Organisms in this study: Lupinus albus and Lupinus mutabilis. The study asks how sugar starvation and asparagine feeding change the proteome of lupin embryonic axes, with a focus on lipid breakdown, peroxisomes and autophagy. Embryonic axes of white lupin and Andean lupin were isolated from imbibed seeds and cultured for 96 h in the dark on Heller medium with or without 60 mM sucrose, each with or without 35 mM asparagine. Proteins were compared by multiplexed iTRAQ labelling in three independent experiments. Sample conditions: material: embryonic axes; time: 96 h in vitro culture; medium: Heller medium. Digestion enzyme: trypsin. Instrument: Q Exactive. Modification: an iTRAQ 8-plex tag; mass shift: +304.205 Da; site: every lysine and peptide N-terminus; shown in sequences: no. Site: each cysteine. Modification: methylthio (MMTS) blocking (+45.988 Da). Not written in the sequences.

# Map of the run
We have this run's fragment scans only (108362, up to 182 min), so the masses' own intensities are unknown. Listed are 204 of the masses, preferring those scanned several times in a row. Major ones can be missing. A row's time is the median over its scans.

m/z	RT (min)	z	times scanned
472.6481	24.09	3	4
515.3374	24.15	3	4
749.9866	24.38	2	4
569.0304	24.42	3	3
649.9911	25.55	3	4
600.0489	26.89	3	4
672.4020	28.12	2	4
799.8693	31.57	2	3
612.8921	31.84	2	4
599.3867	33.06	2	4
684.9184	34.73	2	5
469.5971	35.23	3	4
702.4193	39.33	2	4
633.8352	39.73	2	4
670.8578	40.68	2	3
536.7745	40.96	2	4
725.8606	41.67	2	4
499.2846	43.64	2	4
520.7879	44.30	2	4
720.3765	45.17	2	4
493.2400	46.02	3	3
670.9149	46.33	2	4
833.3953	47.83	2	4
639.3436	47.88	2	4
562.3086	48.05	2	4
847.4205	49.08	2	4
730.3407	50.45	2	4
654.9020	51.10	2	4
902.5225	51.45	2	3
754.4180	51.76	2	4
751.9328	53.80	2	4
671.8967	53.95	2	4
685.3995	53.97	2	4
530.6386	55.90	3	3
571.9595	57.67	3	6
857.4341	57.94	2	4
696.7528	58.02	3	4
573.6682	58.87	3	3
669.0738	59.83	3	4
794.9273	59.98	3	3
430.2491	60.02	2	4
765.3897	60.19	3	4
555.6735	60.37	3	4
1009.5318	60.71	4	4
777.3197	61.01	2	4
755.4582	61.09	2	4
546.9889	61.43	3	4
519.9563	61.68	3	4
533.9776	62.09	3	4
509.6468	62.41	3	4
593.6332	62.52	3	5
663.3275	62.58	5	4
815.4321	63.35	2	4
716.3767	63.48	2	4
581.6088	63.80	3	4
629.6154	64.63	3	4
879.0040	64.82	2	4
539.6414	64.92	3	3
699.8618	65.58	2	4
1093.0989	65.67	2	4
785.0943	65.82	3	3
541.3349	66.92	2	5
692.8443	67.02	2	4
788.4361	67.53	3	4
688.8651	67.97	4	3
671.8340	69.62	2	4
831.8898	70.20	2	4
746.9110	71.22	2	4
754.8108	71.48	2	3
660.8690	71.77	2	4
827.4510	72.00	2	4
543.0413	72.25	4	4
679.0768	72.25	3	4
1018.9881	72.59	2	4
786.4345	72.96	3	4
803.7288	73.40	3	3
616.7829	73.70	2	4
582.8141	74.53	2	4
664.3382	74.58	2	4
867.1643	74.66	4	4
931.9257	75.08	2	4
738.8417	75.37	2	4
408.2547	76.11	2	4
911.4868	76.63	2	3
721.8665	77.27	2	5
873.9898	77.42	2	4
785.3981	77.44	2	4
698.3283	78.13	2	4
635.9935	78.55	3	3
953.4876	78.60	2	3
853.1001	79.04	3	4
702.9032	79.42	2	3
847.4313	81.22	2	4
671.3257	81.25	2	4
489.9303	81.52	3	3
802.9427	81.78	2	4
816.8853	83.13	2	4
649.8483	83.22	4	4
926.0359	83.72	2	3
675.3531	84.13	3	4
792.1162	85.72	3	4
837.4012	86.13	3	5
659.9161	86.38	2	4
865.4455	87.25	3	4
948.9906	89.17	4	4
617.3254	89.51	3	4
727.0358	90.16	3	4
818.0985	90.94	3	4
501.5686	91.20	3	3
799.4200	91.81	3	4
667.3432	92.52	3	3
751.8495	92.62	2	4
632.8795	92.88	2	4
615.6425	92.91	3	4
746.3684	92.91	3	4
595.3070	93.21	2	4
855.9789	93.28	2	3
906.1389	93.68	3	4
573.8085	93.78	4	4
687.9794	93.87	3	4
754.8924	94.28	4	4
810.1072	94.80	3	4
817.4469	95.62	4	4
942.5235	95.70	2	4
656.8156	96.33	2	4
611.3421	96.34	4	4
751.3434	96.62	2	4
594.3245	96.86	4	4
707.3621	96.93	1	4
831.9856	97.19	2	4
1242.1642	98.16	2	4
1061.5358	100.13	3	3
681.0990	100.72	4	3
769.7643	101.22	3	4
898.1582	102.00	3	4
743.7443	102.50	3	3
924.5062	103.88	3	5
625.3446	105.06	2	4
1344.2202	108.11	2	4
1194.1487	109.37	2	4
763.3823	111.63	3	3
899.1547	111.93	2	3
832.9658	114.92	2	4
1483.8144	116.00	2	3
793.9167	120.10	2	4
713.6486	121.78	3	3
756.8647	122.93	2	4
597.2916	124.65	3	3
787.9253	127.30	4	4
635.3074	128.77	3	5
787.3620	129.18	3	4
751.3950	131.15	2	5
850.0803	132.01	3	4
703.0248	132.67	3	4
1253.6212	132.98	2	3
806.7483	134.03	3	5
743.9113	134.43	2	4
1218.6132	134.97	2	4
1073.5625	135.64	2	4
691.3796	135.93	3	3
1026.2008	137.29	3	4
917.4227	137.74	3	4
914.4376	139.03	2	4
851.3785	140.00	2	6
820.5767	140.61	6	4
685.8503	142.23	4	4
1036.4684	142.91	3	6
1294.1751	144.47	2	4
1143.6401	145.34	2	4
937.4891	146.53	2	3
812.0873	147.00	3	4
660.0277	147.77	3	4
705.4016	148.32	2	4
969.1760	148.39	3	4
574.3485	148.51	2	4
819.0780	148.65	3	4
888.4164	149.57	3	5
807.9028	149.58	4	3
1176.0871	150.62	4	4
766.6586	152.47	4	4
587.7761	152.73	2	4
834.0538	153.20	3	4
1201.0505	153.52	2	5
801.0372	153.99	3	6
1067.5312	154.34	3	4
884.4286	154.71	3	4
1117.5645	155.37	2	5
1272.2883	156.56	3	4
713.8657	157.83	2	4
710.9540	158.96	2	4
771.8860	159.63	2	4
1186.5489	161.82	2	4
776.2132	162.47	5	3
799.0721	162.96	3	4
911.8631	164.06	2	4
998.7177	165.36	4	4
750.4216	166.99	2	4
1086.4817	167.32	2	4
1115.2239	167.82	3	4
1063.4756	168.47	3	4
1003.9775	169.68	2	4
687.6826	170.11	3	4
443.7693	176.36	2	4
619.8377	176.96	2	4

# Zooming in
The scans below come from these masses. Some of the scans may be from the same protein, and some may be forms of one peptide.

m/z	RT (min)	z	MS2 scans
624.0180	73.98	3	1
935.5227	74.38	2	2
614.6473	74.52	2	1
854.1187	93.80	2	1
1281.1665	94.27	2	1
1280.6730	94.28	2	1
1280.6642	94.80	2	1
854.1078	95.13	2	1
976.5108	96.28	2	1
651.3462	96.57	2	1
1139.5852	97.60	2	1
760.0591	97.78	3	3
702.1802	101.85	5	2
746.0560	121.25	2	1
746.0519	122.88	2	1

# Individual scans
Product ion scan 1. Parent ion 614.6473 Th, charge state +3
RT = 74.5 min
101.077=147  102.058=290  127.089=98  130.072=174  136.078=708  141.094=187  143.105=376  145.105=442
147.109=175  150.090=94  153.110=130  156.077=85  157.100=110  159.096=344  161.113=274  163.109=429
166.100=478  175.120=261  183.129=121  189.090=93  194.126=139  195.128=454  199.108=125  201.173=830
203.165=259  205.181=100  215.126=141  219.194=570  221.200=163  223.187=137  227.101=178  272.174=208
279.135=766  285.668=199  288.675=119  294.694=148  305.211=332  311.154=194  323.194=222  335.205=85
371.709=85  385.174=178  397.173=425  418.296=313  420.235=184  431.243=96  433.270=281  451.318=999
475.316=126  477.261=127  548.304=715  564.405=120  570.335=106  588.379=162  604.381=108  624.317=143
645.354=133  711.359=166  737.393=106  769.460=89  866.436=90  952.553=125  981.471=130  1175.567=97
Peptide call: LGCIEDTGN[Deamidated]HK
Confidence in the match: moderate
Next best: -
Source protein: a variant or close relative of Putative Heat shock protein Hsp90 family (Lalb_Chr17g0341581, A0A6A4NTW0, Lupinus albus), if the peptide is right
Assigned peaks:
101.077=147[?]  102.058=290[?]  127.089=98[?]  130.072=174[?]  136.078=708[?]  141.094=187[?]  143.105=376[?]  145.105=442[?]
147.109=175[?]  150.090=94[?]  153.110=130[?]  156.077=85[?]  157.100=110[?]  159.096=344[?]  161.113=274[?]  163.109=429[?]
166.100=478[?]  175.120=261[?]  183.129=121[?]  189.090=93[?]  194.126=139[?]  195.128=454[?]  199.108=125[?]  201.173=830[?]
203.165=259[?]  205.181=100[?]  215.126=141[?]  219.194=570[?]  221.200=163[?]  223.187=137[?]  227.101=178[?]  272.174=208[?]
279.135=766[?]  285.668=199[?]  288.675=119[?]  294.694=148[y2++]  305.211=332[whole tag]  311.154=194[?]  323.194=222[?]  335.205=85[?]
371.709=85[?]  385.174=178[?]  397.173=425[?]  418.296=313[b1+]  420.235=184[?]  431.243=96[y5++]  433.270=281[?]  451.318=999[y1+]
475.316=126[b2+]  477.261=127[?]  548.304=715[?]  564.405=120[?]  570.335=106[?]  588.379=162[y2+]  604.381=108[?]  624.317=143[b3+]
645.354=133[?]  711.359=166[?]  737.393=106[b4+]  769.460=89[?]  866.436=90[b5+]  952.553=125[?]  981.471=130[b6+]  1175.567=97[?]

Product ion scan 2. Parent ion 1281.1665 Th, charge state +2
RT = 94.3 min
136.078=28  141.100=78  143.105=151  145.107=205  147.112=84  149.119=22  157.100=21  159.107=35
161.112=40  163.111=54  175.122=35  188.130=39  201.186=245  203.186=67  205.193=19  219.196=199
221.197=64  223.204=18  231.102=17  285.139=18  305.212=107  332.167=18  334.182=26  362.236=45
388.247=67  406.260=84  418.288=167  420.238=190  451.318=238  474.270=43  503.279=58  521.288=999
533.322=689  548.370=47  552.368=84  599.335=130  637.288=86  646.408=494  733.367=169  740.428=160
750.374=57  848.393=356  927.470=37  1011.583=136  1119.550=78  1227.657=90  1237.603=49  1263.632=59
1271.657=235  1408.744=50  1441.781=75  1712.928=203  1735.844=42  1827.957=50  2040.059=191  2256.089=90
Peptide call: TDPDN[Deamidated]GTITITDTGIGMTK selected as M+1
Confidence in the match: high
Next best: -
Source protein: Putative Heat shock protein Hsp90 family (Lalb_Chr17g0341581, A0A6A4NTW0, Lupinus albus)
Assigned peaks:
136.078=28[?]  141.100=78[?]  143.105=151[?]  145.107=205[?]  147.112=84[?]  149.119=22[?]  157.100=21[?]  159.107=35[?]
161.112=40[?]  163.111=54[?]  175.122=35[?]  188.130=39[?]  201.186=245[?]  203.186=67[?]  205.193=19[?]  219.196=199[?]
221.197=64[?]  223.204=18[?]  231.102=17[?]  285.139=18[?]  305.212=107[whole tag]  332.167=18[?]  334.182=26[?]  362.236=45[?]
388.247=67[?]  406.260=84[b1+]  418.288=167[?]  420.238=190[?]  451.318=238[y1+]  474.270=43[?]  503.279=58[b2-H2O+]  521.288=999[b2+]
533.322=689[?]  548.370=47[?]  552.368=84[y2+]  599.335=130[?]  637.288=86[?]  646.408=494[?]  733.367=169[b4+]  740.428=160[y4+]
750.374=57[?]  848.393=356[b5+]  927.470=37[?]  1011.583=136[y7+]  1119.550=78[b8+]  1227.657=90[y9+]  1237.603=49[?]  1263.632=59[?]
1271.657=235[precursor-H2O++]  1408.744=50[?]  1441.781=75[y11+]  1712.928=203[y14+]  1735.844=42[?]  1827.957=50[y15+]  2040.059=191[y17+]  2256.089=90[?]

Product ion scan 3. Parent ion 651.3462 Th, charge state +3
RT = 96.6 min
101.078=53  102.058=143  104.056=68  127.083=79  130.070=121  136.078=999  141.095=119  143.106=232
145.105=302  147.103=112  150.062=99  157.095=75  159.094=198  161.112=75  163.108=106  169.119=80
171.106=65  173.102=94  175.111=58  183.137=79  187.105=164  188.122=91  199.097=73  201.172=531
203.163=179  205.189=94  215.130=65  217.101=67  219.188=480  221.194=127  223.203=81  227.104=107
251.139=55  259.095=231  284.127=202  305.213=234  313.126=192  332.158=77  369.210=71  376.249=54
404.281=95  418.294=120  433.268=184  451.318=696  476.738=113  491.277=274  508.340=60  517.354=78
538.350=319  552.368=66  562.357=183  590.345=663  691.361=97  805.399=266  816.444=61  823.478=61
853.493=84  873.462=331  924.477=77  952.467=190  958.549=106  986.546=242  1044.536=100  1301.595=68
Peptide call: QEENFFSDLSK
Confidence in the match: very high
Next best: -
Source protein: Ninja-family protein (Lalb_Chr16g0388041, A0A6A4P7J9, Lupinus albus)
Assigned peaks:
101.078=53[?]  102.058=143[?]  104.056=68[?]  127.083=79[?]  130.070=121[?]  136.078=999[?]  141.095=119[?]  143.106=232[?]
145.105=302[?]  147.103=112[?]  150.062=99[?]  157.095=75[?]  159.094=198[?]  161.112=75[?]  163.108=106[?]  169.119=80[?]
171.106=65[?]  173.102=94[?]  175.111=58[?]  183.137=79[?]  187.105=164[?]  188.122=91[?]  199.097=73[?]  201.172=531[?]
203.163=179[?]  205.189=94[?]  215.130=65[?]  217.101=67[?]  219.188=480[?]  221.194=127[?]  223.203=81[?]  227.104=107[?]
251.139=55[?]  259.095=231[?]  284.127=202[?]  305.213=234[whole tag]  313.126=192[?]  332.158=77[?]  369.210=71[?]  376.249=54[?]
404.281=95[?]  418.294=120[?]  433.268=184[b1+]  451.318=696[y1+]  476.738=113[?]  491.277=274[?]  508.340=60[?]  517.354=78[?]
538.350=319[y2+]  552.368=66[?]  562.357=183[?]  590.345=663[?]  691.361=97[b3+]  805.399=266[b4+]  816.444=61[?]  823.478=61[?]
853.493=84[y5+]  873.462=331[?]  924.477=77[a5+]  952.467=190[b5+]  958.549=106[?]  986.546=242[?]  1044.536=100[?]  1301.595=68[b8+]

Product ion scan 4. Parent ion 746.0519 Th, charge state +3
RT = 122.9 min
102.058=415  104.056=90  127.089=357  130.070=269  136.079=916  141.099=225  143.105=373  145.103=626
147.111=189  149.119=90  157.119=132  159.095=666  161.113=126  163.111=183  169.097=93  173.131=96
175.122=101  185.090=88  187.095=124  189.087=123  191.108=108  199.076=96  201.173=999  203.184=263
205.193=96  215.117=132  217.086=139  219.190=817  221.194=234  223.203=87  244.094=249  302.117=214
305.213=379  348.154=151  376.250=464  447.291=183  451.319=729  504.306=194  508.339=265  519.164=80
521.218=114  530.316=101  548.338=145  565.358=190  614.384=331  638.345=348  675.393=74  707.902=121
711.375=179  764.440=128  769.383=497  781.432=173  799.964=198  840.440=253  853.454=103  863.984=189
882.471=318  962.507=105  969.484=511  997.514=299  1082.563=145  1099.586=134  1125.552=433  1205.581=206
Peptide call: AFDMIQDISESENK selected as M+1
Confidence in the match: very high
Next best: -
Source protein: Putative Heat shock protein Hsp90 family (Lalb_Chr17g0341581, A0A6A4NTW0, Lupinus albus)
Assigned peaks:
102.058=415[?]  104.056=90[?]  127.089=357[?]  130.070=269[?]  136.079=916[?]  141.099=225[?]  143.105=373[?]  145.103=626[?]
147.111=189[?]  149.119=90[?]  157.119=132[?]  159.095=666[?]  161.113=126[?]  163.111=183[?]  169.097=93[?]  173.131=96[?]
175.122=101[?]  185.090=88[?]  187.095=124[?]  189.087=123[?]  191.108=108[?]  199.076=96[?]  201.173=999[?]  203.184=263[?]
205.193=96[?]  215.117=132[?]  217.086=139[?]  219.190=817[?]  221.194=234[?]  223.203=87[?]  244.094=249[?]  302.117=214[?]
305.213=379[whole tag]  348.154=151[?]  376.250=464[b1+]  447.291=183[?]  451.319=729[y1+]  504.306=194[?]  508.339=265[?]  519.164=80[?]
521.218=114[?]  530.316=101[?]  548.338=145[y2-NH3+]  565.358=190[y2+]  614.384=331[?]  638.345=348[b3+]  675.393=74[?]  707.902=121[?]
711.375=179[?]  764.440=128[?]  769.383=497[b4+]  781.432=173[y4+]  799.964=198[?]  840.440=253[?]  853.454=103[?]  863.984=189[?]
882.471=318[b5+]  962.507=105[?]  969.484=511[?]  997.514=299[y6+]  1082.563=145[?]  1099.586=134[?]  1125.552=433[b7+]  1205.581=206[?]

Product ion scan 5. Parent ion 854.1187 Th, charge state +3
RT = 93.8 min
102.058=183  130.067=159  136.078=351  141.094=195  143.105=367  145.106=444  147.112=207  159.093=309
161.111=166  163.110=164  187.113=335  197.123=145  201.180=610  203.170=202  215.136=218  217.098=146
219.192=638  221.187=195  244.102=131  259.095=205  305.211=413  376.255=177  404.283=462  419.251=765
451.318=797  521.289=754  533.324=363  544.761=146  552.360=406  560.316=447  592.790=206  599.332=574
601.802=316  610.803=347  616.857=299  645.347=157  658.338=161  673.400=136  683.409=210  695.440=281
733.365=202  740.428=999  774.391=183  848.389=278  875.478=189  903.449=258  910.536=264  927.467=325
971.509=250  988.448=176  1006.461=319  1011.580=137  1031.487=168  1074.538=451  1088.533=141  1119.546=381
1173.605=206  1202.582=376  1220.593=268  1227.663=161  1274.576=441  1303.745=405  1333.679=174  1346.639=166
Peptide call: TDPDN[Deamidated]GTITITDTGIGMTK
Confidence in the match: very high
Next best: -
Source protein: Putative Heat shock protein Hsp90 family (Lalb_Chr17g0341581, A0A6A4NTW0, Lupinus albus)
Assigned peaks:
102.058=183[?]  130.067=159[?]  136.078=351[?]  141.094=195[?]  143.105=367[?]  145.106=444[?]  147.112=207[?]  159.093=309[?]
161.111=166[?]  163.110=164[?]  187.113=335[?]  197.123=145[?]  201.180=610[?]  203.170=202[?]  215.136=218[?]  217.098=146[?]
219.192=638[?]  221.187=195[?]  244.102=131[?]  259.095=205[?]  305.211=413[whole tag]  376.255=177[?]  404.283=462[?]  419.251=765[?]
451.318=797[y1+]  521.289=754[b2+]  533.324=363[?]  544.761=146[?]  552.360=406[y2+]  560.316=447[?]  592.790=206[?]  599.332=574[?]
601.802=316[?]  610.803=347[?]  616.857=299[?]  645.347=157[?]  658.338=161[?]  673.400=136[?]  683.409=210[y3+]  695.440=281[?]
733.365=202[b4+]  740.428=999[y4+]  774.391=183[?]  848.389=278[b5+]  875.478=189[?]  903.449=258[?]  910.536=264[y6+]  927.467=325[?]
971.509=250[?]  988.448=176[b7-H2O+]  1006.461=319[b7+]  1011.580=137[y7+]  1031.487=168[?]  1074.538=451[?]  1088.533=141[?]  1119.546=381[b8+]
1173.605=206[?]  1202.582=376[b9-H2O+]  1220.593=268[b9+]  1227.663=161[y9+]  1274.576=441[?]  1303.745=405[?]  1333.679=174[b10+]  1346.639=166[?]

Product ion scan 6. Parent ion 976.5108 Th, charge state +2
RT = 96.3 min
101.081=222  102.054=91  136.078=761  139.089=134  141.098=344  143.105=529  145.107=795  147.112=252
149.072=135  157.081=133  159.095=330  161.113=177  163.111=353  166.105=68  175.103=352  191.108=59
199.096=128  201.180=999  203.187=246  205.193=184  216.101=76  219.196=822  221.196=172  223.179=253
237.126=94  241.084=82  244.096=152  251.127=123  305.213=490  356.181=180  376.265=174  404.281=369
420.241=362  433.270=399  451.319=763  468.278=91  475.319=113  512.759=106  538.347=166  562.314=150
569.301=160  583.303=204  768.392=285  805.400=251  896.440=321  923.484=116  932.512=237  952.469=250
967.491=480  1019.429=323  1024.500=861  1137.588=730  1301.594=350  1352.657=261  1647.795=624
The same neutral mass as scan 3, in a different charge state and at about the same time. The peaks in common include scan 3's b1+, b4+, b5+, b8+, y1+ and y2+.
Peptide call: QEENFFSDLSK
Confidence in the match: very high
Next best: -
Source protein: Ninja-family protein (Lalb_Chr16g0388041, A0A6A4P7J9, Lupinus albus)
Assigned peaks:
101.081=222[?]  102.054=91[imm(E)]  136.078=761[?]  139.089=134[?]  141.098=344[?]  143.105=529[?]  145.107=795[?]  147.112=252[?]
149.072=135[?]  157.081=133[?]  159.095=330[?]  161.113=177[?]  163.111=353[?]  166.105=68[?]  175.103=352[?]  191.108=59[?]
199.096=128[?]  201.180=999[?]  203.187=246[?]  205.193=184[?]  216.101=76[?]  219.196=822[?]  221.196=172[?]  223.179=253[?]
237.126=94[?]  241.084=82[?]  244.096=152[?]  251.127=123[?]  305.213=490[whole tag]  356.181=180[?]  376.265=174[?]  404.281=369[?]
420.241=362[?]  433.270=399[b1+]  451.319=763[y1+]  468.278=91[?]  475.319=113[?]  512.759=106[?]  538.347=166[y2+]  562.314=150[b2+]
569.301=160[?]  583.303=204[?]  768.392=285[?]  805.400=251[b4+]  896.440=321[?]  923.484=116[?]  932.512=237[?]  952.469=250[b5+]
967.491=480[?]  1019.429=323[?]  1024.500=861[?]  1137.588=730[?]  1301.594=350[b8+]  1352.657=261[?]  1647.795=624[?]

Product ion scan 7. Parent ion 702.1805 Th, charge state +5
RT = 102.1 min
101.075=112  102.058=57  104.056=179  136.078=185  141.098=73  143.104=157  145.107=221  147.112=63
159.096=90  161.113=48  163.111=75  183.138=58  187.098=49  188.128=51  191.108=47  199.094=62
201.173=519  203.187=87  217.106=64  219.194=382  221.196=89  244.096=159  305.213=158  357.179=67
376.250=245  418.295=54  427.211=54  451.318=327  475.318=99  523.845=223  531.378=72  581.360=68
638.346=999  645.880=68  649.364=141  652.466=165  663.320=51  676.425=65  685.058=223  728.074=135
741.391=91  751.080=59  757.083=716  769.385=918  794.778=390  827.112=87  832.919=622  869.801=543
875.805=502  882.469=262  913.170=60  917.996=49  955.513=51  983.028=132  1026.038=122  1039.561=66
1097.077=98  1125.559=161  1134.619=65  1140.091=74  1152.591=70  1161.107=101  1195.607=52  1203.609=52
Peptide call: AFDMIQDISESENKEDYKK
Confidence in the match: very high
Next best: -
Source protein: Putative Heat shock protein Hsp90 family (Lalb_Chr17g0341581, A0A6A4NTW0, Lupinus albus)
Assigned peaks:
101.075=112[?]  102.058=57[?]  104.056=179[?]  136.078=185[imm(Y)]  141.098=73[?]  143.104=157[?]  145.107=221[?]  147.112=63[?]
159.096=90[?]  161.113=48[?]  163.111=75[?]  183.138=58[?]  187.098=49[?]  188.128=51[?]  191.108=47[?]  199.094=62[?]
201.173=519[?]  203.187=87[?]  217.106=64[?]  219.194=382[?]  221.196=89[?]  244.096=159[?]  305.213=158[whole tag]  357.179=67[internal-IQD]
376.250=245[b1+]  418.295=54[?]  427.211=54[?]  451.318=327[y1+]  475.318=99[?]  523.845=223[y3++]  531.378=72[?]  581.360=68[y4++]
638.346=999[b3+]  645.880=68[y5++]  649.364=141[?]  652.466=165[?]  663.320=51[?]  676.425=65[?]  685.058=223[y9+++]  728.074=135[y10+++]
741.391=91[a4+]  751.080=59[?]  757.083=716[y11+++]  769.385=918[b4+]  794.778=390[y12+++]  827.112=87[?]  832.919=622[?]  869.801=543[?]
875.805=502[y14+++]  882.469=262[b5+]  913.170=60[?]  917.996=49[?]  955.513=51[?]  983.028=132[?]  1026.038=122[?]  1039.561=66[?]
1097.077=98[?]  1125.559=161[b7+]  1134.619=65[?]  1140.091=74[?]  1152.591=70[?]  1161.107=101[?]  1195.607=52[?]  1203.609=52[?]

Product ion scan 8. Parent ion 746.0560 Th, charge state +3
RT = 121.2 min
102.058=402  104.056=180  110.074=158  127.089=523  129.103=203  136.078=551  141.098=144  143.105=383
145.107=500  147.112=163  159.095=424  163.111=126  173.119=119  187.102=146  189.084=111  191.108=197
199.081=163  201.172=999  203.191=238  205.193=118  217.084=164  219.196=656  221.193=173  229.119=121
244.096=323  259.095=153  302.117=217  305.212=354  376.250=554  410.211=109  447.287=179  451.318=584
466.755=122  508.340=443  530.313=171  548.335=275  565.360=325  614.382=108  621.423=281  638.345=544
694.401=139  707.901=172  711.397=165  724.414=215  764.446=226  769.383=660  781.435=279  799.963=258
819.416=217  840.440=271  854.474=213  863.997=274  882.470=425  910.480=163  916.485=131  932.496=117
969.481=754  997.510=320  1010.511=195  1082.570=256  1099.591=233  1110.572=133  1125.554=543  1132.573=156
Peptide call: AFDMIQDISESENK selected as M+1
Confidence in the match: very high
Next best: -
Source protein: Putative Heat shock protein Hsp90 family (Lalb_Chr17g0341581, A0A6A4NTW0, Lupinus albus)
Assigned peaks:
102.058=402[?]  104.056=180[?]  110.074=158[?]  127.089=523[?]  129.103=203[?]  136.078=551[?]  141.098=144[?]  143.105=383[?]
145.107=500[?]  147.112=163[?]  159.095=424[?]  163.111=126[?]  173.119=119[?]  187.102=146[?]  189.084=111[?]  191.108=197[?]
199.081=163[?]  201.172=999[?]  203.191=238[?]  205.193=118[?]  217.084=164[?]  219.196=656[?]  221.193=173[?]  229.119=121[?]
244.096=323[?]  259.095=153[?]  302.117=217[?]  305.212=354[whole tag]  376.250=554[b1+]  410.211=109[?]  447.287=179[?]  451.318=584[y1+]
466.755=122[?]  508.340=443[?]  530.313=171[?]  548.335=275[y2-NH3+]  565.360=325[y2+]  614.382=108[?]  621.423=281[?]  638.345=544[b3+]
694.401=139[y3+]  707.901=172[?]  711.397=165[?]  724.414=215[?]  764.446=226[?]  769.383=660[b4+]  781.435=279[y4+]  799.963=258[?]
819.416=217[?]  840.440=271[?]  854.474=213[a5+]  863.997=274[?]  882.470=425[b5+]  910.480=163[y5+]  916.485=131[?]  932.496=117[?]
969.481=754[?]  997.510=320[y6+]  1010.511=195[?]  1082.570=256[?]  1099.591=233[?]  1110.572=133[?]  1125.554=543[b7+]  1132.573=156[?]

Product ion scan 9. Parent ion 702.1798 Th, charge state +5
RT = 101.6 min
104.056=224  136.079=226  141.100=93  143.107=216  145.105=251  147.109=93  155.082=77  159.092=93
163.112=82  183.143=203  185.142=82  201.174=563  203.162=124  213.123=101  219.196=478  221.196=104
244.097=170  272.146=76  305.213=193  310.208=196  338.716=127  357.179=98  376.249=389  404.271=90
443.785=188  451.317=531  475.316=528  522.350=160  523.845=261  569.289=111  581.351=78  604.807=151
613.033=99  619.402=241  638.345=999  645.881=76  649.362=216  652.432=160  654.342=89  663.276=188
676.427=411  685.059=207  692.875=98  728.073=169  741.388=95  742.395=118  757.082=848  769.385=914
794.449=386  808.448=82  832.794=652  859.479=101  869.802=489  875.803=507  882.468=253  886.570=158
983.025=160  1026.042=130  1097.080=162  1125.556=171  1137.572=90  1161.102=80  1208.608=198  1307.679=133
Same precursor as scan 7. The peaks in common include scan 7's y1+, y3++, y4++, y5++, y9+++, y10+++, y11+++ and y14+++.
Peptide call: AFDMIQDISESENKEDYKK
Confidence in the match: very high
Next best: -
Source protein: Putative Heat shock protein Hsp90 family (Lalb_Chr17g0341581, A0A6A4NTW0, Lupinus albus)
Assigned peaks:
104.056=224[?]  136.079=226[imm(Y)]  141.100=93[?]  143.107=216[?]  145.105=251[?]  147.109=93[?]  155.082=77[?]  159.092=93[?]
163.112=82[?]  183.143=203[?]  185.142=82[?]  201.174=563[?]  203.162=124[?]  213.123=101[?]  219.196=478[?]  221.196=104[?]
244.097=170[?]  272.146=76[?]  305.213=193[whole tag]  310.208=196[?]  338.716=127[?]  357.179=98[internal-IQD]  376.249=389[b1+]  404.271=90[?]
443.785=188[?]  451.317=531[y1+]  475.316=528[?]  522.350=160[?]  523.845=261[y3++]  569.289=111[?]  581.351=78[y4++]  604.807=151[?]
613.033=99[y7+++]  619.402=241[?]  638.345=999[b3+]  645.881=76[y5++]  649.362=216[?]  652.432=160[?]  654.342=89[?]  663.276=188[?]
676.427=411[?]  685.059=207[y9+++]  692.875=98[?]  728.073=169[y10+++]  741.388=95[a4+]  742.395=118[?]  757.082=848[y11+++]  769.385=914[b4+]
794.449=386[?]  808.448=82[?]  832.794=652[?]  859.479=101[?]  869.802=489[?]  875.803=507[y14+++]  882.468=253[b5+]  886.570=158[?]
983.025=160[?]  1026.042=130[?]  1097.080=162[?]  1125.556=171[b7+]  1137.572=90[?]  1161.102=80[?]  1208.608=198[?]  1307.679=133[?]
Probably co-isolated: AVPEGTYDAVIVDSSDPIGPAK [z=4] - b2+ 475.316, y4+ 676.427, b6+ 859.479, y6+ 886.570, b8+ 1137.572, b9+ 1208.608, b10+ 1307.679

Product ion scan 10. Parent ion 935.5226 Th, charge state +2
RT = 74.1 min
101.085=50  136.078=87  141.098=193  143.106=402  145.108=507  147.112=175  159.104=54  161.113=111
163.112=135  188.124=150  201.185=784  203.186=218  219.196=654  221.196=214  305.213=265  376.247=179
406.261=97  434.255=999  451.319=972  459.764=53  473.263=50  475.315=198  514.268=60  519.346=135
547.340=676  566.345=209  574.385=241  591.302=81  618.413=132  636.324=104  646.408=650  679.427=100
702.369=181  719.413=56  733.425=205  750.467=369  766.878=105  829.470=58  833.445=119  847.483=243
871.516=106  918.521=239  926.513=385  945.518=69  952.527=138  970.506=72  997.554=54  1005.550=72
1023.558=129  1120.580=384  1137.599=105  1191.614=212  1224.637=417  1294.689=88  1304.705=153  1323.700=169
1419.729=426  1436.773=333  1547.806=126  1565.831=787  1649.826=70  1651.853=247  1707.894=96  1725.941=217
Peptide call: ELVSNASDALDK
Confidence in the match: very high
Next best: -
Source protein: Putative Heat shock protein Hsp90 family (Lalb_Chr17g0341581, A0A6A4NTW0, Lupinus albus)
Assigned peaks:
101.085=50[?]  136.078=87[?]  141.098=193[?]  143.106=402[?]  145.108=507[?]  147.112=175[?]  159.104=54[?]  161.113=111[?]
163.112=135[?]  188.124=150[?]  201.185=784[?]  203.186=218[?]  219.196=654[?]  221.196=214[?]  305.213=265[whole tag]  376.247=179[?]
406.261=97[a1+]  434.255=999[b1+]  451.319=972[y1+]  459.764=53[?]  473.263=50[?]  475.315=198[?]  514.268=60[?]  519.346=135[a2+]
547.340=676[b2+]  566.345=209[y2+]  574.385=241[?]  591.302=81[?]  618.413=132[a3+]  636.324=104[?]  646.408=650[b3+]  679.427=100[y3+]
702.369=181[?]  719.413=56[?]  733.425=205[?]  750.467=369[y4+]  766.878=105[?]  829.470=58[b5-H2O+]  833.445=119[?]  847.483=243[b5+]
871.516=106[?]  918.521=239[b6+]  926.513=385[precursor-H2O++]  945.518=69[?]  952.527=138[y6+]  970.506=72[?]  997.554=54[?]  1005.550=72[b7+]
1023.558=129[y7+]  1120.580=384[b8+]  1137.599=105[y8+]  1191.614=212[b9+]  1224.637=417[y9+]  1294.689=88[?]  1304.705=153[b10+]  1323.700=169[y10+]
1419.729=426[b11+]  1436.773=333[?]  1547.806=126[?]  1565.831=787[?]  1649.826=70[?]  1651.853=247[?]  1707.894=96[?]  1725.941=217[?]

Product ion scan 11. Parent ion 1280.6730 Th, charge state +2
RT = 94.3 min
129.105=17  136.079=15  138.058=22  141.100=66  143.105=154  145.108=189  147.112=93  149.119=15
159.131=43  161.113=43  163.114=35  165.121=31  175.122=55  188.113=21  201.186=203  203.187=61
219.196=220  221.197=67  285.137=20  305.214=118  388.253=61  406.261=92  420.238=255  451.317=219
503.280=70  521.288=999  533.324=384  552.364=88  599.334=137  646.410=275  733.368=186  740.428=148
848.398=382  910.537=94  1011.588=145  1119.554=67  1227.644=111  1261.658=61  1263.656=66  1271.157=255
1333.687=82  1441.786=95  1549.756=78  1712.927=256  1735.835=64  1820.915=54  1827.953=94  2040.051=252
Same neutral mass as scan 5, in a different charge state and at about the same time. Shared peaks include that scan's b8+, b10+, y1+, y2+, y4+, y6+, y7+ and y9+.
Peptide call: TDPDN[Deamidated]GTITITDTGIGMTK
Confidence in the match: very high
Next best: -
Source protein: Putative Heat shock protein Hsp90 family (Lalb_Chr17g0341581, A0A6A4NTW0, Lupinus albus)
Assigned peaks:
129.105=17[?]  136.079=15[?]  138.058=22[?]  141.100=66[?]  143.105=154[?]  145.108=189[?]  147.112=93[?]  149.119=15[?]
159.131=43[?]  161.113=43[?]  163.114=35[?]  165.121=31[?]  175.122=55[?]  188.113=21[?]  201.186=203[?]  203.187=61[?]
219.196=220[?]  221.197=67[?]  285.137=20[?]  305.214=118[whole tag]  388.253=61[?]  406.261=92[b1+]  420.238=255[?]  451.317=219[y1+]
503.280=70[b2-H2O+]  521.288=999[b2+]  533.324=384[?]  552.364=88[y2+]  599.334=137[?]  646.410=275[?]  733.368=186[b4+]  740.428=148[y4+]
848.398=382[b5+]  910.537=94[y6+]  1011.588=145[y7+]  1119.554=67[b8+]  1227.644=111[y9+]  1261.658=61[?]  1263.656=66[?]  1271.157=255[?]
1333.687=82[b10+]  1441.786=95[y11+]  1549.756=78[b12+]  1712.927=256[y14+]  1735.835=64[?]  1820.915=54[b15+]  1827.953=94[y15+]  2040.051=252[y17+]

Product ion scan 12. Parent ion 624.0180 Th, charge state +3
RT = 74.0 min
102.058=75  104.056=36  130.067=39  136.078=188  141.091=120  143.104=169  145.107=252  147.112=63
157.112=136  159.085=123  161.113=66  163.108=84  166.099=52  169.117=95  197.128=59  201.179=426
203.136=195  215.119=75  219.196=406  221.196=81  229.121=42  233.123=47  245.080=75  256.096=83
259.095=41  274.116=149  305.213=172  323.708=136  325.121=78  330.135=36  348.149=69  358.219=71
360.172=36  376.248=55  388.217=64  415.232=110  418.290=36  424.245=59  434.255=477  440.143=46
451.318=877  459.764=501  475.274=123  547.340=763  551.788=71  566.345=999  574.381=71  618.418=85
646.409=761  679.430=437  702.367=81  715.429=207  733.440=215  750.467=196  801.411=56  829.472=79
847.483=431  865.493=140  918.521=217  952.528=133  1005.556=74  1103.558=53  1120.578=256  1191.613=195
Same neutral mass as scan 10, in a different charge state and at about the same time. The peaks in common include that scan's b7+, b8+, b9+, y1+, y2+, y3+, y4+ and y6+.
Peptide call: ELVSNASDALDK
Confidence in the match: very high
Next best: -
Source protein: Putative Heat shock protein Hsp90 family (Lalb_Chr17g0341581, A0A6A4NTW0, Lupinus albus)
Assigned peaks:
102.058=75[?]  104.056=36[?]  130.067=39[?]  136.078=188[?]  141.091=120[?]  143.104=169[?]  145.107=252[?]  147.112=63[?]
157.112=136[?]  159.085=123[?]  161.113=66[?]  163.108=84[?]  166.099=52[?]  169.117=95[?]  197.128=59[?]  201.179=426[?]
203.136=195[?]  215.119=75[?]  219.196=406[?]  221.196=81[?]  229.121=42[?]  233.123=47[?]  245.080=75[?]  256.096=83[?]
259.095=41[?]  274.116=149[?]  305.213=172[whole tag]  323.708=136[?]  325.121=78[?]  330.135=36[?]  348.149=69[?]  358.219=71[?]
360.172=36[?]  376.248=55[?]  388.217=64[?]  415.232=110[?]  418.290=36[?]  424.245=59[y5-H2O++]  434.255=477[b1+]  440.143=46[?]
451.318=877[y1+]  459.764=501[?]  475.274=123[?]  547.340=763[b2+]  551.788=71[?]  566.345=999[y2+]  574.381=71[?]  618.418=85[a3+]
646.409=761[b3+]  679.430=437[y3+]  702.367=81[?]  715.429=207[b4-H2O+]  733.440=215[b4+]  750.467=196[y4+]  801.411=56[?]  829.472=79[b5-H2O+]
847.483=431[b5+]  865.493=140[y5+]  918.521=217[b6+]  952.528=133[y6+]  1005.556=74[b7+]  1103.558=53[b8-NH3+]  1120.578=256[b8+]  1191.613=195[b9+]

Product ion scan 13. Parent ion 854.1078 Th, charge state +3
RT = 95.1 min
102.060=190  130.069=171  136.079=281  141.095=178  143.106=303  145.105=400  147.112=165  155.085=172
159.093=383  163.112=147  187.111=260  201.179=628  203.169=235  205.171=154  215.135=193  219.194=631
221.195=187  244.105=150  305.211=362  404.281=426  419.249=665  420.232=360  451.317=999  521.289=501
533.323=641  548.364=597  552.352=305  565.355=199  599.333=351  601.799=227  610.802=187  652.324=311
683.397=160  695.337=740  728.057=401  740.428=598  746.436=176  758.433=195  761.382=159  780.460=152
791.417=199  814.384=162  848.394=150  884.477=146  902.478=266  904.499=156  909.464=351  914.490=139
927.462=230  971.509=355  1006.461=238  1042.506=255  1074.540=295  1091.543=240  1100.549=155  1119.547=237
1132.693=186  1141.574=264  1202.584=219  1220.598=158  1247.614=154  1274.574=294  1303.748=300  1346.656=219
The same neutral mass as scan 11, in a different charge state. The peaks in common include that scan's b2+, b5+, b8+, y1+ and y4+.
Peptide call: TDPDN[Deamidated]GTITITDTGIGMTK
Confidence in the match: high
Next best: -
Source protein: Putative Heat shock protein Hsp90 family (Lalb_Chr17g0341581, A0A6A4NTW0, Lupinus albus)
Assigned peaks:
102.060=190[?]  130.069=171[?]  136.079=281[?]  141.095=178[?]  143.106=303[?]  145.105=400[?]  147.112=165[?]  155.085=172[?]
159.093=383[?]  163.112=147[?]  187.111=260[?]  201.179=628[?]  203.169=235[?]  205.171=154[?]  215.135=193[?]  219.194=631[?]
221.195=187[?]  244.105=150[?]  305.211=362[whole tag]  404.281=426[?]  419.249=665[?]  420.232=360[?]  451.317=999[y1+]  521.289=501[b2+]
533.323=641[?]  548.364=597[?]  552.352=305[?]  565.355=199[?]  599.333=351[?]  601.799=227[?]  610.802=187[?]  652.324=311[?]
683.397=160[y3+]  695.337=740[?]  728.057=401[?]  740.428=598[y4+]  746.436=176[?]  758.433=195[?]  761.382=159[?]  780.460=152[?]
791.417=199[?]  814.384=162[?]  848.394=150[b5+]  884.477=146[?]  902.478=266[?]  904.499=156[?]  909.464=351[?]  914.490=139[y15++]
927.462=230[?]  971.509=355[?]  1006.461=238[b7+]  1042.506=255[?]  1074.540=295[?]  1091.543=240[?]  1100.549=155[?]  1119.547=237[b8+]
1132.693=186[?]  1141.574=264[?]  1202.584=219[b9-H2O+]  1220.598=158[b9+]  1247.614=154[?]  1274.574=294[?]  1303.748=300[?]  1346.656=219[?]

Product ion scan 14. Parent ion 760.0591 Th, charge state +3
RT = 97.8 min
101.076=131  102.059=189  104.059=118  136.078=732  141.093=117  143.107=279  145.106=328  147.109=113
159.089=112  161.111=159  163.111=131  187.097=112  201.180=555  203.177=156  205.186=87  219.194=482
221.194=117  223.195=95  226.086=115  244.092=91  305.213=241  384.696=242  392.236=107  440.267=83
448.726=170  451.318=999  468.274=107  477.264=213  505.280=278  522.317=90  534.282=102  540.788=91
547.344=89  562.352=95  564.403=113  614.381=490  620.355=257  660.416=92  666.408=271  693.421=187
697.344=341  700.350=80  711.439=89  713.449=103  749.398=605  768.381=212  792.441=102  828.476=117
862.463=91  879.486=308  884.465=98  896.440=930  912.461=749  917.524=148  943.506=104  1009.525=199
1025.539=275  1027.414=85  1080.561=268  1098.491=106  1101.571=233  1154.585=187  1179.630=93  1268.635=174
Peptide call: SLDEYIENMGENQK
Confidence in the match: high
Next best: -
Source protein: Putative Heat shock protein Hsp90 family (Lalb_Chr17g0341581, A0A6A4NTW0, Lupinus albus)
Assigned peaks:
101.076=131[?]  102.059=189[?]  104.059=118[?]  136.078=732[imm(Y)]  141.093=117[?]  143.107=279[?]  145.106=328[?]  147.109=113[?]
159.089=112[?]  161.111=159[?]  163.111=131[?]  187.097=112[?]  201.180=555[?]  203.177=156[?]  205.186=87[?]  219.194=482[?]
221.194=117[?]  223.195=95[?]  226.086=115[?]  244.092=91[?]  305.213=241[whole tag]  384.696=242[?]  392.236=107[?]  440.267=83[?]
448.726=170[?]  451.318=999[y1+]  468.274=107[?]  477.264=213[?]  505.280=278[?]  522.317=90[?]  534.282=102[?]  540.788=91[?]
547.344=89[?]  562.352=95[y2-NH3+]  564.403=113[?]  614.381=490[?]  620.355=257[b3+]  660.416=92[?]  666.408=271[?]  693.421=187[y3+]
697.344=341[?]  700.350=80[?]  711.439=89[?]  713.449=103[?]  749.398=605[b4+]  768.381=212[?]  792.441=102[?]  828.476=117[?]
862.463=91[y5-NH3+]  879.486=308[y5+]  884.465=98[a5+]  896.440=930[?]  912.461=749[b5+]  917.524=148[?]  943.506=104[?]  1009.525=199[?]
1025.539=275[b6+]  1027.414=85[?]  1080.561=268[?]  1098.491=106[?]  1101.571=233[?]  1154.585=187[b7+]  1179.630=93[?]  1268.635=174[b8+]

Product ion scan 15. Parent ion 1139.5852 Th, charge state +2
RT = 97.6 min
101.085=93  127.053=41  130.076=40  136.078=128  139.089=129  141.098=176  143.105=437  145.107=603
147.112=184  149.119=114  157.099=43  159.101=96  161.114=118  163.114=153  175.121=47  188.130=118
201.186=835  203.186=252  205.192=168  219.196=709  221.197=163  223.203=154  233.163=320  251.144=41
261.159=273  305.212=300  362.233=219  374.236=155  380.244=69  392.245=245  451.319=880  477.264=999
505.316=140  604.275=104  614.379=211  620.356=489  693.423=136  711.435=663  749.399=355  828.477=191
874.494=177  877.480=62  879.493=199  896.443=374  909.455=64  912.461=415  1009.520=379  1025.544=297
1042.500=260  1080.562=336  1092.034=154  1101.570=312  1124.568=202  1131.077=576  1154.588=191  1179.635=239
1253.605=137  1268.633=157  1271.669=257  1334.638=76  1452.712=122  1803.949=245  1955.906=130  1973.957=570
Same neutral mass as scan 14, at another charge and at about the same time. Recurring here: scan 14's b4+, b5+, b6+, b7+, b8+, y1+, y3+ and y5+.
Peptide call: SLDEYIENMGENQK
Confidence in the match: high
Next best: -
Source protein: Putative Heat shock protein Hsp90 family (Lalb_Chr17g0341581, A0A6A4NTW0, Lupinus albus)
Assigned peaks:
101.085=93[?]  127.053=41[?]  130.076=40[?]  136.078=128[imm(Y)]  139.089=129[?]  141.098=176[?]  143.105=437[?]  145.107=603[?]
147.112=184[?]  149.119=114[?]  157.099=43[?]  159.101=96[?]  161.114=118[?]  163.114=153[?]  175.121=47[?]  188.130=118[?]
201.186=835[?]  203.186=252[?]  205.192=168[?]  219.196=709[?]  221.197=163[?]  223.203=154[?]  233.163=320[?]  251.144=41[?]
261.159=273[?]  305.212=300[whole tag]  362.233=219[?]  374.236=155[?]  380.244=69[?]  392.245=245[b1+]  451.319=880[y1+]  477.264=999[?]
505.316=140[?]  604.275=104[?]  614.379=211[?]  620.356=489[b3+]  693.423=136[y3+]  711.435=663[?]  749.399=355[b4+]  828.477=191[?]
874.494=177[?]  877.480=62[?]  879.493=199[y5+]  896.443=374[?]  909.455=64[?]  912.461=415[b5+]  1009.520=379[?]  1025.544=297[b6+]
1042.500=260[?]  1080.562=336[?]  1092.034=154[?]  1101.570=312[?]  1124.568=202[y7+]  1131.077=576[?]  1154.588=191[b7+]  1179.635=239[?]
1253.605=137[y8+]  1268.633=157[b8+]  1271.669=257[?]  1334.638=76[?]  1452.712=122[?]  1803.949=245[?]  1955.906=130[?]  1973.957=570[?]

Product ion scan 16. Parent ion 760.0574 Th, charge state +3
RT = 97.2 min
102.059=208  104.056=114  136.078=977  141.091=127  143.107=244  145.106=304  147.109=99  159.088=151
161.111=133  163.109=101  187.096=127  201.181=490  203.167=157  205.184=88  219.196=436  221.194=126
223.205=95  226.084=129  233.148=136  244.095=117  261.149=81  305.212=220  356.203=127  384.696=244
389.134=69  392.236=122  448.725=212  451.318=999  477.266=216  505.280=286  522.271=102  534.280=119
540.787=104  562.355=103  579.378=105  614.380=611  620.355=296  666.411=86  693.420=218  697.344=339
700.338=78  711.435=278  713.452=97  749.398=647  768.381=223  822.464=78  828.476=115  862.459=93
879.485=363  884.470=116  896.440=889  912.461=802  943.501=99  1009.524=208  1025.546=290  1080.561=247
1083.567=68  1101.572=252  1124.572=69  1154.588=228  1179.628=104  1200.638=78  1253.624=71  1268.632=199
Same precursor as scan 14. The peaks in common include scan 14's b4+, b5+, b6+, b7+, b8+, y1+, y3+ and y5+.
Peptide call: SLDEYIENMGENQK
Confidence in the match: very high
Next best: -
Source protein: Putative Heat shock protein Hsp90 family (Lalb_Chr17g0341581, A0A6A4NTW0, Lupinus albus)
Assigned peaks:
102.059=208[?]  104.056=114[?]  136.078=977[imm(Y)]  141.091=127[?]  143.107=244[?]  145.106=304[?]  147.109=99[?]  159.088=151[?]
161.111=133[?]  163.109=101[?]  187.096=127[?]  201.181=490[?]  203.167=157[?]  205.184=88[?]  219.196=436[?]  221.194=126[?]
223.205=95[?]  226.084=129[?]  233.148=136[?]  244.095=117[?]  261.149=81[?]  305.212=220[whole tag]  356.203=127[?]  384.696=244[?]
389.134=69[?]  392.236=122[?]  448.725=212[?]  451.318=999[y1+]  477.266=216[?]  505.280=286[?]  522.271=102[?]  534.280=119[?]
540.787=104[?]  562.355=103[y2-NH3+]  579.378=105[y2+]  614.380=611[?]  620.355=296[b3+]  666.411=86[?]  693.420=218[y3+]  697.344=339[?]
700.338=78[?]  711.435=278[?]  713.452=97[?]  749.398=647[b4+]  768.381=223[?]  822.464=78[y4+]  828.476=115[?]  862.459=93[y5-NH3+]
879.485=363[y5+]  884.470=116[a5+]  896.440=889[?]  912.461=802[b5+]  943.501=99[?]  1009.524=208[?]  1025.546=290[b6+]  1080.561=247[?]
1083.567=68[?]  1101.572=252[?]  1124.572=69[y7+]  1154.588=228[b7+]  1179.628=104[?]  1200.638=78[?]  1253.624=71[?]  1268.632=199[b8+]

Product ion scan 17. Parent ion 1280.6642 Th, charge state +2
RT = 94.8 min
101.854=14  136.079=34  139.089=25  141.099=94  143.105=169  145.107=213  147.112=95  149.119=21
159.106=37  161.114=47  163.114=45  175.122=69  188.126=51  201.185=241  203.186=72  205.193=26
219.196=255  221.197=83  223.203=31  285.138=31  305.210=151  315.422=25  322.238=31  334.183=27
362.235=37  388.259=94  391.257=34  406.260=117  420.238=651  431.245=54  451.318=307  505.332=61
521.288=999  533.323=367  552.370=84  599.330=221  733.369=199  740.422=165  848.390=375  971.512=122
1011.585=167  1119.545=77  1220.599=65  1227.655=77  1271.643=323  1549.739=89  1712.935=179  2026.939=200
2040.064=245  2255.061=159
Same neutral mass as scan 13, at another charge and at about the same time. The peaks in common include scan 13's b2+, b5+, b8+, b9+, y1+ and y4+.
Peptide call: TDPDN[Deamidated]GTITITDTGIGMTK
Confidence in the match: very high
Next best: -
Source protein: Putative Heat shock protein Hsp90 family (Lalb_Chr17g0341581, A0A6A4NTW0, Lupinus albus)
Assigned peaks:
101.854=14[?]  136.079=34[?]  139.089=25[?]  141.099=94[?]  143.105=169[?]  145.107=213[?]  147.112=95[?]  149.119=21[?]
159.106=37[?]  161.114=47[?]  163.114=45[?]  175.122=69[?]  188.126=51[?]  201.185=241[?]  203.186=72[?]  205.193=26[?]
219.196=255[?]  221.197=83[?]  223.203=31[?]  285.138=31[?]  305.210=151[whole tag]  315.422=25[?]  322.238=31[?]  334.183=27[?]
362.235=37[?]  388.259=94[?]  391.257=34[?]  406.260=117[b1+]  420.238=651[?]  431.245=54[?]  451.318=307[y1+]  505.332=61[?]
521.288=999[b2+]  533.323=367[?]  552.370=84[y2+]  599.330=221[?]  733.369=199[b4+]  740.422=165[y4+]  848.390=375[b5+]  971.512=122[?]
1011.585=167[y7+]  1119.545=77[b8+]  1220.599=65[b9+]  1227.655=77[y9+]  1271.643=323[precursor-H2O++]  1549.739=89[b12+]  1712.935=179[y14+]  2026.939=200[?]
2040.064=245[y17+]  2255.061=159[?]

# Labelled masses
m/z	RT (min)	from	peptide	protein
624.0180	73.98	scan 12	ELVSNASDALDK	Putative Heat shock protein Hsp90 family (A0A6A4NTW0)
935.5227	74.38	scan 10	ELVSNASDALDK	Putative Heat shock protein Hsp90 family (A0A6A4NTW0)
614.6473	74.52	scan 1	LGCIEDTGN[Deamidated]HK (uncertain)	a variant or close relative of Putative Heat shock protein Hsp90 family (A0A6A4NTW0), if the peptide is right
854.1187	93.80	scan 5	TDPDN[Deamidated]GTITITDTGIGMTK	Putative Heat shock protein Hsp90 family (A0A6A4NTW0)
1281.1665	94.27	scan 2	TDPDN[Deamidated]GTITITDTGIGMTK selected as M+1	Putative Heat shock protein Hsp90 family (A0A6A4NTW0)
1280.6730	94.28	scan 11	TDPDN[Deamidated]GTITITDTGIGMTK	Putative Heat shock protein Hsp90 family (A0A6A4NTW0)
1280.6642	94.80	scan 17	TDPDN[Deamidated]GTITITDTGIGMTK	Putative Heat shock protein Hsp90 family (A0A6A4NTW0)
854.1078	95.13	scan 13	TDPDN[Deamidated]GTITITDTGIGMTK	Putative Heat shock protein Hsp90 family (A0A6A4NTW0)
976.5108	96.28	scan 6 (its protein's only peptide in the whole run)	QEENFFSDLSK	Ninja-family protein (A0A6A4P7J9) (rests on one peptide)
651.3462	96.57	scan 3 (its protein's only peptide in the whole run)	QEENFFSDLSK	Ninja-family protein (A0A6A4P7J9) (rests on one peptide)
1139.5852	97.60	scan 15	SLDEYIENMGENQK	Putative Heat shock protein Hsp90 family (A0A6A4NTW0)
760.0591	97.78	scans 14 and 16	SLDEYIENMGENQK	Putative Heat shock protein Hsp90 family (A0A6A4NTW0)
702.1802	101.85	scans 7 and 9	AFDMIQDISESENKEDYKK	Putative Heat shock protein Hsp90 family (A0A6A4NTW0)
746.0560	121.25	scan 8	AFDMIQDISESENK selected as M+1	Putative Heat shock protein Hsp90 family (A0A6A4NTW0)
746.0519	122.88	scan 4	AFDMIQDISESENK selected as M+1	Putative Heat shock protein Hsp90 family (A0A6A4NTW0)

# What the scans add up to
- Scans 2, 4, 5, 7, 8, 9, 10, 11, 12, 13, 14, 15, 16 and 17: 5 peptides of Putative Heat shock protein Hsp90 family (Lalb_Chr17g0341581, A0A6A4NTW0, Lupinus albus). These scans cover residues 111-122, 146-164, 470-488 and 528-541 of its 795 residues. Scan 1 may belong here too.